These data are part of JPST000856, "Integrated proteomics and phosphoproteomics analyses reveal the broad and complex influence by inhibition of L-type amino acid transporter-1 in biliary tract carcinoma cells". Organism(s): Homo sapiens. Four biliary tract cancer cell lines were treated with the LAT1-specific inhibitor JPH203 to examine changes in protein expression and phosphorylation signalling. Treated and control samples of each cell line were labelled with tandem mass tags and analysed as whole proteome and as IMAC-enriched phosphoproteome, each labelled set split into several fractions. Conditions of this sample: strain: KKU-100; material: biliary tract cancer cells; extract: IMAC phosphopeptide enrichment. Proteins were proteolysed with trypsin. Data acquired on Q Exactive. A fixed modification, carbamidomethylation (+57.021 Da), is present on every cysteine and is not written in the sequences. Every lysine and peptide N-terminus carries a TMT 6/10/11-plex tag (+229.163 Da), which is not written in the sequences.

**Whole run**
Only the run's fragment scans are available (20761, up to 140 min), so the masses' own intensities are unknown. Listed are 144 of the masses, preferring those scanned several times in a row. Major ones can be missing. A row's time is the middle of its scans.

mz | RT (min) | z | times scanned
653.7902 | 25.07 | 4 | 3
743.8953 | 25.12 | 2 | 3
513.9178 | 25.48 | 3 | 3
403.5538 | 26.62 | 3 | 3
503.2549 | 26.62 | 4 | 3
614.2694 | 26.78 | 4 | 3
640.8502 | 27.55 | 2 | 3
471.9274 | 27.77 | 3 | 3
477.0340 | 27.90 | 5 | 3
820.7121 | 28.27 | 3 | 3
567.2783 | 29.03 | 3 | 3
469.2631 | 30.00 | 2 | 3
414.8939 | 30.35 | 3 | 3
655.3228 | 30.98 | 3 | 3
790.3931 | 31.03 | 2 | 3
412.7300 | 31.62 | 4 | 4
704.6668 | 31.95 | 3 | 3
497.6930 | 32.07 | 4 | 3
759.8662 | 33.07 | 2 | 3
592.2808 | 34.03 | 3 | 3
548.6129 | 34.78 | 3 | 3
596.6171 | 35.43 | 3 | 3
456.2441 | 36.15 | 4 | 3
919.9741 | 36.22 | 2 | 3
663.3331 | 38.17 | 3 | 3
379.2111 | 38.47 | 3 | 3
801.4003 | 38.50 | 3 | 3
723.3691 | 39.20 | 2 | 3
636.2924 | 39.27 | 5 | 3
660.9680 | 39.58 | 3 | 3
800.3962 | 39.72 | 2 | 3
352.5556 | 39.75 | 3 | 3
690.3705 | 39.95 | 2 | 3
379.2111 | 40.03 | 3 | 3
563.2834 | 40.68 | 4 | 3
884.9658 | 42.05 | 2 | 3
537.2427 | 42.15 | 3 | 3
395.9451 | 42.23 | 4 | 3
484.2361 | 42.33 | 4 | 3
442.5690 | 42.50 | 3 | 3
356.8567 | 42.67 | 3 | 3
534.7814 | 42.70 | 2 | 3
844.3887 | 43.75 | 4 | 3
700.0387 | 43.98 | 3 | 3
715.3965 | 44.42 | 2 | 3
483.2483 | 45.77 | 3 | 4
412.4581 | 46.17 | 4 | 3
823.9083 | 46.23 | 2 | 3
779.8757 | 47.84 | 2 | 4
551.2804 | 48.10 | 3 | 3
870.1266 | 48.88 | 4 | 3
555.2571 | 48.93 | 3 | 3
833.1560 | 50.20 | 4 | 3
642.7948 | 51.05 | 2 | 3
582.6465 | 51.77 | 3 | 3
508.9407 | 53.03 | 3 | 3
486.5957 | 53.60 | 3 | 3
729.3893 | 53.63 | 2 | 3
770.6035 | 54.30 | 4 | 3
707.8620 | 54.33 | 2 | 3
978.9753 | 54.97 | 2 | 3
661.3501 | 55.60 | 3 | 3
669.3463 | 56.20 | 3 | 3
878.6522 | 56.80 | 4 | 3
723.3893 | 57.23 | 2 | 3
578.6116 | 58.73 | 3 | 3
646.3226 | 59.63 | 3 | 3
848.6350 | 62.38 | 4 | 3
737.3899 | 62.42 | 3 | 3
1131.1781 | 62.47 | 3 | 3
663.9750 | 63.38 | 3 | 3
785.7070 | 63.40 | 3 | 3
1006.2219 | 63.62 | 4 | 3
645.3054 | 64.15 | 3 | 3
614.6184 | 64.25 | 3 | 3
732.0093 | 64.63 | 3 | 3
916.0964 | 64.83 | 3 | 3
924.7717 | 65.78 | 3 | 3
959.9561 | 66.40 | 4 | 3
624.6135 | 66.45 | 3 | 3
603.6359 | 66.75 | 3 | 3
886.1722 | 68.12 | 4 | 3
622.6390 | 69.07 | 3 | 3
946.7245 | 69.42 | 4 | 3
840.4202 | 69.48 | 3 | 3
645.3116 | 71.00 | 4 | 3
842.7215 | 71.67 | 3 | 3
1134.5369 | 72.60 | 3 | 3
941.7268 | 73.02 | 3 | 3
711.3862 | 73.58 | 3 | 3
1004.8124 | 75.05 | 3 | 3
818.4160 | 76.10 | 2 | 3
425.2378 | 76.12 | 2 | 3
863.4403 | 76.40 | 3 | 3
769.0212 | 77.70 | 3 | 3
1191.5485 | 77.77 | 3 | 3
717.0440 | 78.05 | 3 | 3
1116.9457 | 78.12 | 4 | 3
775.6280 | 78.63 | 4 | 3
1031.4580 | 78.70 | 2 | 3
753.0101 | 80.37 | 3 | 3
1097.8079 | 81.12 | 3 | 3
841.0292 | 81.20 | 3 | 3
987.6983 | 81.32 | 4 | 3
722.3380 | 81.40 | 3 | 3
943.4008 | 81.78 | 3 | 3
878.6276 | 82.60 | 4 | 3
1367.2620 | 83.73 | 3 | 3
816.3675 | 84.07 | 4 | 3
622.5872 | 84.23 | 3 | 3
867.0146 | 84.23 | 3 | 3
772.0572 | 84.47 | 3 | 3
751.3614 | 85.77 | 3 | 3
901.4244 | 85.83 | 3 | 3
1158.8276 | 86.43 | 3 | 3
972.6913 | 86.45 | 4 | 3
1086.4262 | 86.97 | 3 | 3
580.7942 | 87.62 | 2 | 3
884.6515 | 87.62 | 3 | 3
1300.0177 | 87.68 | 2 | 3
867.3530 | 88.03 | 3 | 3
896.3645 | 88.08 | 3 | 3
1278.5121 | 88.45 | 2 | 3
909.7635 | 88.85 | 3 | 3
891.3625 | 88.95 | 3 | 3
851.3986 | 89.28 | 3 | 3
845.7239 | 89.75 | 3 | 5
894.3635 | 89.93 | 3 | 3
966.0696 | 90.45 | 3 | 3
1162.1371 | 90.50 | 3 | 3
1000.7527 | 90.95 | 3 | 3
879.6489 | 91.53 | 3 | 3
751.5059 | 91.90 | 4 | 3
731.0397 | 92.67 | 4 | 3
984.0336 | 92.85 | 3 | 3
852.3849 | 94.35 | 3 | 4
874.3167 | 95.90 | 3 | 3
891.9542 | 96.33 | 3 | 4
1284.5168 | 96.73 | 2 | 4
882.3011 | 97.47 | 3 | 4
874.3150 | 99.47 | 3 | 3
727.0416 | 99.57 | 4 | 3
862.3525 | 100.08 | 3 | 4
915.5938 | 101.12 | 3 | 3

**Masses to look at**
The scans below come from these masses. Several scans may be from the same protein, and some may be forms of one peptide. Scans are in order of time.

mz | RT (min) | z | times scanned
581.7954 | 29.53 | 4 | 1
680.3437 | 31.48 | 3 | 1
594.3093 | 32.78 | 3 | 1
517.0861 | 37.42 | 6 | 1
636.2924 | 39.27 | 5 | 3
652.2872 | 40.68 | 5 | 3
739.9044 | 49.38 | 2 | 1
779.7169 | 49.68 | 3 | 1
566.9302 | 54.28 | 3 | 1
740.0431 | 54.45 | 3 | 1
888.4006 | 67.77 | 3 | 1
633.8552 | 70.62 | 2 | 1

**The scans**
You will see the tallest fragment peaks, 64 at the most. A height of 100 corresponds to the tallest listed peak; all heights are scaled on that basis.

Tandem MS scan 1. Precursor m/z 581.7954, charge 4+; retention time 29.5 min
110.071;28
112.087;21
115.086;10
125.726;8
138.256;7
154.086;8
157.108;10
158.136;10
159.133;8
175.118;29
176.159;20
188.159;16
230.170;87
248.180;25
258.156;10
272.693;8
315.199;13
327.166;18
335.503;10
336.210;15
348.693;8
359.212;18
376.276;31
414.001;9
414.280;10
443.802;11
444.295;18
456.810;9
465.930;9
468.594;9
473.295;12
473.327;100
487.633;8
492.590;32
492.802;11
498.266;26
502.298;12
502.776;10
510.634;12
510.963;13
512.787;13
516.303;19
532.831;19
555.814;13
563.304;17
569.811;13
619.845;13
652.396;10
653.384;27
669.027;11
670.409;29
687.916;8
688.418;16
What each peak is:
* 376.28 = y1 +K
* 473.33 = y2 +P
* 359.21 = b1 +E
* 336.21 = b3 2+ +RR
* 569.81 = b8 2+
* 670.41 = y4-H3PO4
* 112.09 = imm(R-NH3)
* 230.17 = intact tag
Candidates, best first: {"ERRPSPGEM[Oxidation]RDQS[Phospho]PK": "fairly high, 90%", "ERRPS[Phospho]PGEM[Oxidation]RDQSPK": "very low, 10%"}
The fragments leave the site open.
From: Phostensin (PPP1R18, Q6NYC8)

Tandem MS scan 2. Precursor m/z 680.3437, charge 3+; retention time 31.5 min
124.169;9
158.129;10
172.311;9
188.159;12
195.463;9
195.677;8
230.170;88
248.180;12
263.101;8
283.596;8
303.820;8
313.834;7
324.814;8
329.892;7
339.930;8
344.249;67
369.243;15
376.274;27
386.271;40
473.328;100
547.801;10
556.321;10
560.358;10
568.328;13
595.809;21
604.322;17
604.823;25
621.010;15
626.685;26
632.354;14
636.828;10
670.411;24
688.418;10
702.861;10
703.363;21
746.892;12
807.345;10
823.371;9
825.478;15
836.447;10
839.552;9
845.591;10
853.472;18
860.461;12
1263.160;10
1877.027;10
What each peak is:
* 376.27 = y1 +K
* 473.33 = y2 +P
* 560.36 = y3 +S
* 688.42 = y4 +Q
* 386.27 = b1 +R
* 670.41 = y4-H2O
* 823.37 = b12-H2O 2+
* 230.17 = intact tag
Candidates, best first: {"RPS[Phospho]PGEM[Oxidation]RDQSPK": "low, 55%", "RPSPGEM[Oxidation]RDQS[Phospho]PK": "very low, 35%"}
The fragments leave the site open.
From: Phostensin (PPP1R18, Q6NYC8)

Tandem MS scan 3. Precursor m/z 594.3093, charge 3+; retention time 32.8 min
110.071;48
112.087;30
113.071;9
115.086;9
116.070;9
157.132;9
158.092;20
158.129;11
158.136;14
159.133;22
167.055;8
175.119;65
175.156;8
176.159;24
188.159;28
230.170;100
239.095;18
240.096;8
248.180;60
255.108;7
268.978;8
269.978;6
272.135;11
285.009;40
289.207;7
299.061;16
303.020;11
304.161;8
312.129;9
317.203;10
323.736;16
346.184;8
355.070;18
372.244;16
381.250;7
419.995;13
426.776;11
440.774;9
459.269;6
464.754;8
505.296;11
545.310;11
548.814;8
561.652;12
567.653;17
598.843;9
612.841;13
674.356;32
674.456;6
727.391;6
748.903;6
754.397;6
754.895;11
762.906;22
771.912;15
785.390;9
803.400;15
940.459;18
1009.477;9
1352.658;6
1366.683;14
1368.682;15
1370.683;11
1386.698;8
What each peak is:
* 175.12 = y1 +R
* 346.18 = y3 +GN
* 459.27 = y4 +L
* 674.36 = y6 +SQ
* 803.40 = y7 +E
* 940.46 = y8 +H
* 317.20 = b1 +S
* 674.46 = b2 +K
* 158.09 = y1-NH3
* 272.14 = y2-NH3
* 785.39 = y7-H2O
* 1009.48 = y9-H3PO4
* 372.24 = b3-H3PO4 2+
* 440.77 = b4-H3PO4 2+
* 505.30 = b5-H3PO4 2+
* 548.81 = b6-H3PO4 2+
* 612.84 = b7-H3PO4 2+
* 289.21 = a1
* 561.65 = parent-H3PO4 3+
* 110.07 = imm(H)
* 112.09 = imm(R-NH3)
* 230.17 = intact tag
Candidates, best first: {"SKS[Phospho]HESQLGNR": "high, 99%"}
From: Kinase suppressor of Ras 1 (KSR1, Q8IVT5)

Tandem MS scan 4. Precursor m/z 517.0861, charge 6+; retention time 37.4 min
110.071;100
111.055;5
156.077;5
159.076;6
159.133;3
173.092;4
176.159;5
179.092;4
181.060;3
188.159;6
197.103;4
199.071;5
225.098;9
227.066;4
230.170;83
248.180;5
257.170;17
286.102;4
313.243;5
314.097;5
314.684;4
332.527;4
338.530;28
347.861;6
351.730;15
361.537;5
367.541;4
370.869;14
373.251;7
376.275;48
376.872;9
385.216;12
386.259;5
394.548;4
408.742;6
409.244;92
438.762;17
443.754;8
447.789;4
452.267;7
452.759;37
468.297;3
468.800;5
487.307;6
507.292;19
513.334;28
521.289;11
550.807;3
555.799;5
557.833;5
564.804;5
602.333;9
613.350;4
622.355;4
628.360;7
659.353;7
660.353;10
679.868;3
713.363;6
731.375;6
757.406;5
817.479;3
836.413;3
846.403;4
What each peak is:
* 376.28 = y1 +K
* 513.33 = y2 +H
* 257.17 = y2 2+
* 628.36 = y3 +D
* 314.68 = y3 2+
* 757.41 = y4 +E
* 557.83 = y5 2+ +K
* 622.36 = y6 2+ +E
* 679.87 = y7 2+ +D
* 351.73 = b2 2+ +KD
* 817.48 = b3 +D
* 409.24 = b3 2+
* 452.76 = b4 2+ +S
* 521.29 = b5 2+ +H
* 347.86 = b5 3+
* 564.80 = b6 2+ +S
* 376.87 = b6 3+
* 613.35 = y6-H2O 2+
* 836.41 = y10-H3PO4 2+
* 443.75 = b4-H2O 2+
* 555.80 = b6-H2O 2+
* 159.08 = SA internal
* 197.10 = SH-CO internal
* 225.10 = SH internal
* 487.31 = EK internal
* 602.33 = DEK internal
* 731.38 = EDEK internal
* 110.07 = imm(H)
* 230.17 = intact tag
Candidates, best first: {"KDDSHSAEDS[Phospho]EDEKEDHK": "low, 60%", "KDDSHS[Phospho]AEDSEDEKEDHK": "very low, 35%", "KDDS[Phospho]HSAEDSEDEKEDHK": "very low, 5%"}
The fragments leave the site open.
From: Nuclear ubiquitous casein and cyclin-dependent kinase substrate 1 (NUCKS1, Q9H1E3)

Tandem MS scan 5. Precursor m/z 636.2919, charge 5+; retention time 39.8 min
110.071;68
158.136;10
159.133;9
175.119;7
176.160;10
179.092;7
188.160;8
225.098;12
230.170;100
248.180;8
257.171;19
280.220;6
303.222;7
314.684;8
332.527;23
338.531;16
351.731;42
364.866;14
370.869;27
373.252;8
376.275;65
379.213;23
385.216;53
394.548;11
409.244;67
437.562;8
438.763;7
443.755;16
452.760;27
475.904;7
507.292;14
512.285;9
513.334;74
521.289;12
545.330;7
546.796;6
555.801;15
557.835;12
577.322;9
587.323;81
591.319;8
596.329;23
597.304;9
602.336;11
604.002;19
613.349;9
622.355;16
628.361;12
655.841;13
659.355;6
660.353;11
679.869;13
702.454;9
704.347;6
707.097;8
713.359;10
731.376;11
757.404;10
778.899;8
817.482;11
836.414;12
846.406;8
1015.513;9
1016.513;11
What each peak is:
* 376.28 = y1 +K
* 513.33 = y2 +H
* 257.17 = y2 2+
* 628.36 = y3 +D
* 314.68 = y3 2+
* 757.40 = y4 +E
* 557.84 = y5 2+ +K
* 622.36 = y6 2+ +E
* 679.87 = y7 2+ +D
* 702.45 = b2 +KD
* 351.73 = b2 2+
* 817.48 = b3 +D
* 409.24 = b3 2+
* 452.76 = b4 2+ +S
* 521.29 = b5 2+ +H
* 613.35 = y6-H2O 2+
* 778.90 = y9-H3PO4 2+
* 836.41 = y10-H3PO4 2+
* 443.76 = b4-H2O 2+
* 512.29 = b5-H2O 2+
* 555.80 = b6-H3PO4 2+
* 591.32 = b7-H3PO4 2+
* 655.84 = b8-H3PO4 2+
* 713.36 = b9-H3PO4 2+
* 225.10 = SH internal
* 602.34 = DEK internal
* 731.38 = EDEK internal
* 110.07 = imm(H)
* 230.17 = intact tag
Candidates, best first: {"KDDSHS[Phospho]AEDS[Phospho]EDEKEDHK": "low, 60%", "KDDS[Phospho]HSAEDS[Phospho]EDEKEDHK": "low, 40%"}
The fragments leave the site open.
From: Nuclear ubiquitous casein and cyclin-dependent kinase substrate 1 (NUCKS1, Q9H1E3)

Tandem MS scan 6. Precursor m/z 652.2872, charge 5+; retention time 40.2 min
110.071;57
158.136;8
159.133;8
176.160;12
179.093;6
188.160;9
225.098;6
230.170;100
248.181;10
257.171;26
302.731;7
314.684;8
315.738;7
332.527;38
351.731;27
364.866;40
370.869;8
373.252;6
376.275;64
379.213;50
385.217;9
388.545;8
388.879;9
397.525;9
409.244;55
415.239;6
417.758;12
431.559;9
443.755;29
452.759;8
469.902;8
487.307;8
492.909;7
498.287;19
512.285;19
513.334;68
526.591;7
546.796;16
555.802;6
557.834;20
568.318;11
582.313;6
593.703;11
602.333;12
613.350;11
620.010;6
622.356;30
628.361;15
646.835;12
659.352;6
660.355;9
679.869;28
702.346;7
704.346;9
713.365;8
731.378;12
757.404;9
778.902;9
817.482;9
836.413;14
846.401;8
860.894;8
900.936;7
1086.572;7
What each peak is:
* 376.28 = y1 +K
* 513.33 = y2 +H
* 257.17 = y2 2+
* 628.36 = y3 +D
* 314.68 = y3 2+
* 757.40 = y4 +E
* 557.83 = y5 2+ +K
* 622.36 = y6 2+ +E
* 415.24 = y6 3+
* 679.87 = y7 2+ +D
* 351.73 = b2 2+ +KD
* 817.48 = b3 +D
* 409.24 = b3 2+
* 613.35 = y6-H2O 2+
* 778.90 = y9-H3PO4 2+
* 836.41 = y10-H3PO4 2+
* 900.94 = y11-H3PO4 2+
* 443.76 = b4-H3PO4 2+
* 512.29 = b5-H3PO4 2+
* 487.31 = EK internal
* 602.33 = DEK internal
* 731.38 = EDEK internal
* 110.07 = imm(H)
* 230.17 = intact tag
Candidates, best first: {"KDDS[Phospho]HS[Phospho]AEDS[Phospho]EDEKEDHK": "medium, 75%", "other": "very low, 25%"}
From: Nuclear ubiquitous casein and cyclin-dependent kinase substrate 1 (NUCKS1, Q9H1E3), if the peptide is right

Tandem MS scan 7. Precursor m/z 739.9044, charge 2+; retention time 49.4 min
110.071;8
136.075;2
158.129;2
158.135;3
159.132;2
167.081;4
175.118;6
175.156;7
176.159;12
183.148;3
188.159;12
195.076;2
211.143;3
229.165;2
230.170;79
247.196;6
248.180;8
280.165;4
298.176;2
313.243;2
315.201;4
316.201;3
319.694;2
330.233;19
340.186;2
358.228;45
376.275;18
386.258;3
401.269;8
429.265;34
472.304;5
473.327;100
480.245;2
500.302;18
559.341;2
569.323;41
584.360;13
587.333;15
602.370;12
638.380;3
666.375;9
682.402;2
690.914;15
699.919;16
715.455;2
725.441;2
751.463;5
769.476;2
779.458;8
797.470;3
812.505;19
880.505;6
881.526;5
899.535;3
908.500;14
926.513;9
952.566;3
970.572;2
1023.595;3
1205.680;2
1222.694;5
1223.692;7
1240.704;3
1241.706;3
What each peak is:
* 376.28 = y1 +K
* 473.33 = y2 +P
* 602.37 = y3 +E
* 715.46 = y4 +L
* 812.51 = y5 +P
* 358.23 = b1 +Q
* 429.27 = b2 +A
* 500.30 = b3 +A
* 584.36 = y3-H2O
* 881.53 = y6-H3PO4
* 952.57 = y7-H3PO4
* 1023.60 = y8-H3PO4
* 569.32 = b4-H3PO4
* 666.38 = b5-H3PO4
* 779.46 = b6-H3PO4
* 908.50 = b7-H3PO4
* 330.23 = a1
* 401.27 = a2
* 472.30 = a3
* 690.91 = parent-H3PO4 2+
* 183.15 = PL-CO internal
* 211.14 = PL internal
* 340.19 = PLE internal
* 230.17 = intact tag
Candidates, best first: {"QAAS[Phospho]PLEPK": "high, 99%"}
From: Nuclear mitotic apparatus protein 1 (NUMA1, Q14980)

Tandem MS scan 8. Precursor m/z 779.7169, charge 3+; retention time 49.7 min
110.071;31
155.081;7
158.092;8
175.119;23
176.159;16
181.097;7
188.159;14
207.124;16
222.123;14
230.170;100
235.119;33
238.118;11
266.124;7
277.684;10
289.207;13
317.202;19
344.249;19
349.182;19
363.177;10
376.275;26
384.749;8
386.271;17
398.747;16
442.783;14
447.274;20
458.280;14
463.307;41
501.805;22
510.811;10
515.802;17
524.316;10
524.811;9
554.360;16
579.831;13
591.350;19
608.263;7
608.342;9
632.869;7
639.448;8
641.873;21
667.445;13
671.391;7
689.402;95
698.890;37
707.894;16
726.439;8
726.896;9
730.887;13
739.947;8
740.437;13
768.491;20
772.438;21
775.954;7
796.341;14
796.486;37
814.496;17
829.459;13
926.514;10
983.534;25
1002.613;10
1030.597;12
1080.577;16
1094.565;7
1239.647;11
What each peak is:
* 376.28 = y1 +K
* 463.31 = y2 +S
* 689.40 = y4 +PE
* 386.27 = b1 +R
* 671.39 = y4-H2O
* 772.44 = y5-H3PO4
* 829.46 = y6-H3PO4
* 926.51 = y7-H3PO4
* 983.53 = y8-H3PO4
* 554.36 = b3-H3PO4
* 277.68 = b3-H3PO4 2+
* 667.45 = b4-H3PO4
* 796.49 = b5-H3PO4
* 398.75 = b5-H3PO4 2+
* 447.27 = b6-H3PO4 2+
* 1030.60 = b7-H3PO4
* 515.80 = b7-H3PO4 2+
* 579.83 = b8-H3PO4 2+
* 608.34 = b9-H3PO4 2+
* 363.18 = PHQ internal
* 110.07 = imm(H)
* 230.17 = intact tag
Candidates, best first: {"RVS[Phospho]LEPHQGPGT[Phospho]PESK": "high, 99%"}
From: Nuclear mitotic apparatus protein 1 (NUMA1, Q14980)

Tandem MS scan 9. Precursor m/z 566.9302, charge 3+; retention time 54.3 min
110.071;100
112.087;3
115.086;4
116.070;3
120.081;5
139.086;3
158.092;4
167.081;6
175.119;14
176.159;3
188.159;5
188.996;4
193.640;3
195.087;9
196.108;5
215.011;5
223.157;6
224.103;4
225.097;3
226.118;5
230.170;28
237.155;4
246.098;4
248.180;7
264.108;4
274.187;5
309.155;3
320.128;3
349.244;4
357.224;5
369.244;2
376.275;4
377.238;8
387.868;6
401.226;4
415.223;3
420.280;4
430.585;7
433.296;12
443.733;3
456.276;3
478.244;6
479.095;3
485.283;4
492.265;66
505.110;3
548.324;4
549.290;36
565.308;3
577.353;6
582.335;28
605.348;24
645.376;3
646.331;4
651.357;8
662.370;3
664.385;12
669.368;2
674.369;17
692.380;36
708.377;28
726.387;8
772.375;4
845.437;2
What each peak is:
* 175.12 = y1 +R
* 274.19 = y2 +V
* 646.33 = y5 +PQM[Oxidation]
* 377.24 = b1 +F
* 492.27 = b2 +D
* 605.35 = b3 +L
* 692.38 = b4 +S
* 415.22 = b5 2+ +H
* 443.73 = b6 2+ +G
* 158.09 = y1-NH3
* 357.22 = y3-CH4SO
* 485.28 = y4-CH4SO
* 582.34 = y5-CH4SO
* 772.38 = y7-H3PO4
* 674.37 = b4-H2O
* 478.24 = b7-H3PO4 2+
* 349.24 = a1
* 577.35 = a3
* 664.39 = a4
* 195.09 = HG internal
* 225.10 = SH internal
* 226.12 = PQ internal
* 110.07 = imm(H)
* 112.09 = imm(R-NH3)
* 120.08 = imm(F)
* 230.17 = intact tag
Candidates, best first: {"FDLSHGS[Phospho]PQM[Oxidation]VR": "fairly high, 90%"}
From: Kinase suppressor of Ras 1 (KSR1, Q8IVT5)

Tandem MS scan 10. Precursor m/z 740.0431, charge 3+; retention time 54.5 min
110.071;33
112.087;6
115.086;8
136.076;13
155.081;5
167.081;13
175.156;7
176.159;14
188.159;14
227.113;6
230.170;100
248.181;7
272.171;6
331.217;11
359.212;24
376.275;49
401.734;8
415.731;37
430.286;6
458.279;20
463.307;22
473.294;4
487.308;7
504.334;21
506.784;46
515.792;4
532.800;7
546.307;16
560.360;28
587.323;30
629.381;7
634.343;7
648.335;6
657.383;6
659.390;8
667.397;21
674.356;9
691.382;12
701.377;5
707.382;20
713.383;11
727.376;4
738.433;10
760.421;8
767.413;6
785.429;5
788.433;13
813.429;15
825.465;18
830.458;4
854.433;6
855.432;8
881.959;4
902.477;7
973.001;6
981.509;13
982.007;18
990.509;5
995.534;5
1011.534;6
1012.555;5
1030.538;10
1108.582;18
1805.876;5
What each peak is:
* 376.28 = y1 +K
* 504.33 = y2 +Q
* 667.40 = y3 +Y
* 738.43 = y4 +A
* 825.47 = y5 +S
* 1011.53 = y7 +GE
* 1108.58 = y8 +P
* 359.21 = b1 +E
* 458.28 = b2 +V
* 587.32 = b3 +E
* 674.36 = b4 +S
* 830.46 = b5 +R
* 415.73 = b5 2+
* 487.31 = y2-NH3
* 767.41 = y12-H3PO4 2+
* 813.43 = b5-NH3
* 1012.56 = b7-H3PO4
* 506.78 = b7-H3PO4 2+
* 727.38 = b12-H3PO4 2+
* 331.22 = a1
* 430.29 = a2
* 707.38 = parent-H3PO4 3+
* 155.08 = PG internal
* 112.09 = imm(R-NH3)
* 136.08 = imm(Y)
* 230.17 = intact tag
Candidates, best first: {"EVESRLS[Phospho]PGESAYQK": "high, 99%"}
From: Phostensin (PPP1R18, Q6NYC8)

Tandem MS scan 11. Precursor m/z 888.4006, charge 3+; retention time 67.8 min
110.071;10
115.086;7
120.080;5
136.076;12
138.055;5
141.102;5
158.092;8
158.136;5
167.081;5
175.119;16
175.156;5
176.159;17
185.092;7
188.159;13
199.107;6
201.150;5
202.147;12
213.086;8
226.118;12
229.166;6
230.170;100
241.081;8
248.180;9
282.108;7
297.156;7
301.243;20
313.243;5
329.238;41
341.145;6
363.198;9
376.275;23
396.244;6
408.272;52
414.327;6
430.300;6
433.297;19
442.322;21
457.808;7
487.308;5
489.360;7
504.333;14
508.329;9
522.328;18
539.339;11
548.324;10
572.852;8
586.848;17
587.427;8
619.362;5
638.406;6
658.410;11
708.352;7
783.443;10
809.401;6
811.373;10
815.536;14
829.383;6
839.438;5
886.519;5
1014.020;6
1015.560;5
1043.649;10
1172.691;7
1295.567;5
What each peak is:
* 175.12 = y1 +R
* 363.20 = y3 +ST
* 587.43 = b1 +K
* 815.54 = b3 +LD
* 408.27 = b3 2+
* 457.81 = b4 2+ +V
* 1043.65 = b5 +E
* 522.33 = b5 2+
* 1172.69 = b6 +E
* 586.85 = b6 2+
* 158.09 = y1-NH3
* 829.38 = y7-H3PO4
* 120.08 = imm(F)
* 136.08 = imm(Y)
* 230.17 = intact tag
Candidates, best first: {"KLDVEEPDS[Phospho]ANS[Phospho]SFYSTR": "low, 40%", "KLDVEEPDS[Phospho]ANSS[Phospho]FYSTR": "very low, 35%", "other": "very low, 25%"}
The fragments leave the site open.
From: Nuclear mitotic apparatus protein 1 (NUMA1, Q14980), if the peptide is right

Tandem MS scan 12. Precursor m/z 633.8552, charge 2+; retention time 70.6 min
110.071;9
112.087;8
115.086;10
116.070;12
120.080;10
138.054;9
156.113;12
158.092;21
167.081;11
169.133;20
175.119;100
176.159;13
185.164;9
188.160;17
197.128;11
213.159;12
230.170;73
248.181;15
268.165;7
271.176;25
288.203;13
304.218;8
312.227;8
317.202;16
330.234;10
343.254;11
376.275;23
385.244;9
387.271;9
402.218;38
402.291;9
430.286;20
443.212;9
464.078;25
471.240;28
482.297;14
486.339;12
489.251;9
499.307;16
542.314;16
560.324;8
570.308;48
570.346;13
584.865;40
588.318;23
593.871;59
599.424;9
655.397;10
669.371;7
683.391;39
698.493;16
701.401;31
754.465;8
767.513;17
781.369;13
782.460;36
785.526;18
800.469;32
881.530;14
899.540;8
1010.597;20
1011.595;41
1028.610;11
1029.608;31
What each peak is:
* 175.12 = y1 +R
* 288.20 = y2 +L
* 387.27 = y3 +V
* 486.34 = y4 +V
* 599.42 = y5 +I
* 698.49 = y6 +V
* 402.22 = b2 +GD
* 781.37 = b5 +S[Phospho]VI
* 158.09 = y1-NH3
* 271.18 = y2-NH3
* 767.51 = y7-H3PO4
* 471.24 = b3-H3PO4
* 570.31 = b4-H3PO4
* 683.39 = b5-H3PO4
* 782.46 = b6-H3PO4
* 881.53 = b7-H3PO4
* 584.87 = parent-H3PO4 2+
* 312.23 = VIV internal
* 112.09 = imm(R-NH3)
* 230.17 = intact tag
Candidates, best first: {"GDS[Phospho]VIVVLR": "high, 99%"}
From: Small nuclear ribonucleoprotein Sm D2 (SNRPD2, P62316)

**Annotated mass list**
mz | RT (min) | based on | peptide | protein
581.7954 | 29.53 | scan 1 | ERRPSPGEM[Oxidation]RDQS[Phospho]PK (site uncertain) | PPP1R18
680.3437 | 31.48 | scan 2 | RPS[Phospho]PGEM[Oxidation]RDQSPK (site uncertain) | PPP1R18
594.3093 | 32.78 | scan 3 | SKS[Phospho]HESQLGNR | KSR1
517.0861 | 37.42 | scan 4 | KDDSHSAEDS[Phospho]EDEKEDHK (site uncertain) | NUCKS1
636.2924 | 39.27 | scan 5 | KDDSHS[Phospho]AEDS[Phospho]EDEKEDHK (site uncertain) | NUCKS1
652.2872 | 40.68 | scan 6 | KDDS[Phospho]HS[Phospho]AEDS[Phospho]EDEKEDHK (uncertain) | NUCKS1, if the peptide is right
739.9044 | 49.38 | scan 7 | QAAS[Phospho]PLEPK | NUMA1
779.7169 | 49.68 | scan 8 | RVS[Phospho]LEPHQGPGT[Phospho]PESK | NUMA1
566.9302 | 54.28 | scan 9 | FDLSHGS[Phospho]PQM[Oxidation]VR | KSR1
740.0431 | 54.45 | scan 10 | EVESRLS[Phospho]PGESAYQK | PPP1R18
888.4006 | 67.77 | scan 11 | KLDVEEPDS[Phospho]ANS[Phospho]SFYSTR (only a guess) | NUMA1, if the peptide is right
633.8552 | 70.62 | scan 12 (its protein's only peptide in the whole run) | GDS[Phospho]VIVVLR | SNRPD2 (rests on one peptide)

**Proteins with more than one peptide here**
- Scans 1, 2 and 10: 3 peptides of Phostensin (PPP1R18, Q6NYC8). These scans cover residues 121-135 and 218-232 of its 613 residues.
- Scans 3 and 9: 2 peptides of Kinase suppressor of Ras 1 (KSR1, Q8IVT5). These scans cover residues 309-319 and 328-339 of its 923 residues.
- Scans 7 and 8: 2 peptides of Nuclear mitotic apparatus protein 1 (NUMA1, Q14980). These scans cover residues 268-276 and 1989-2004 of its 2115 residues. Scan 11 may belong here too.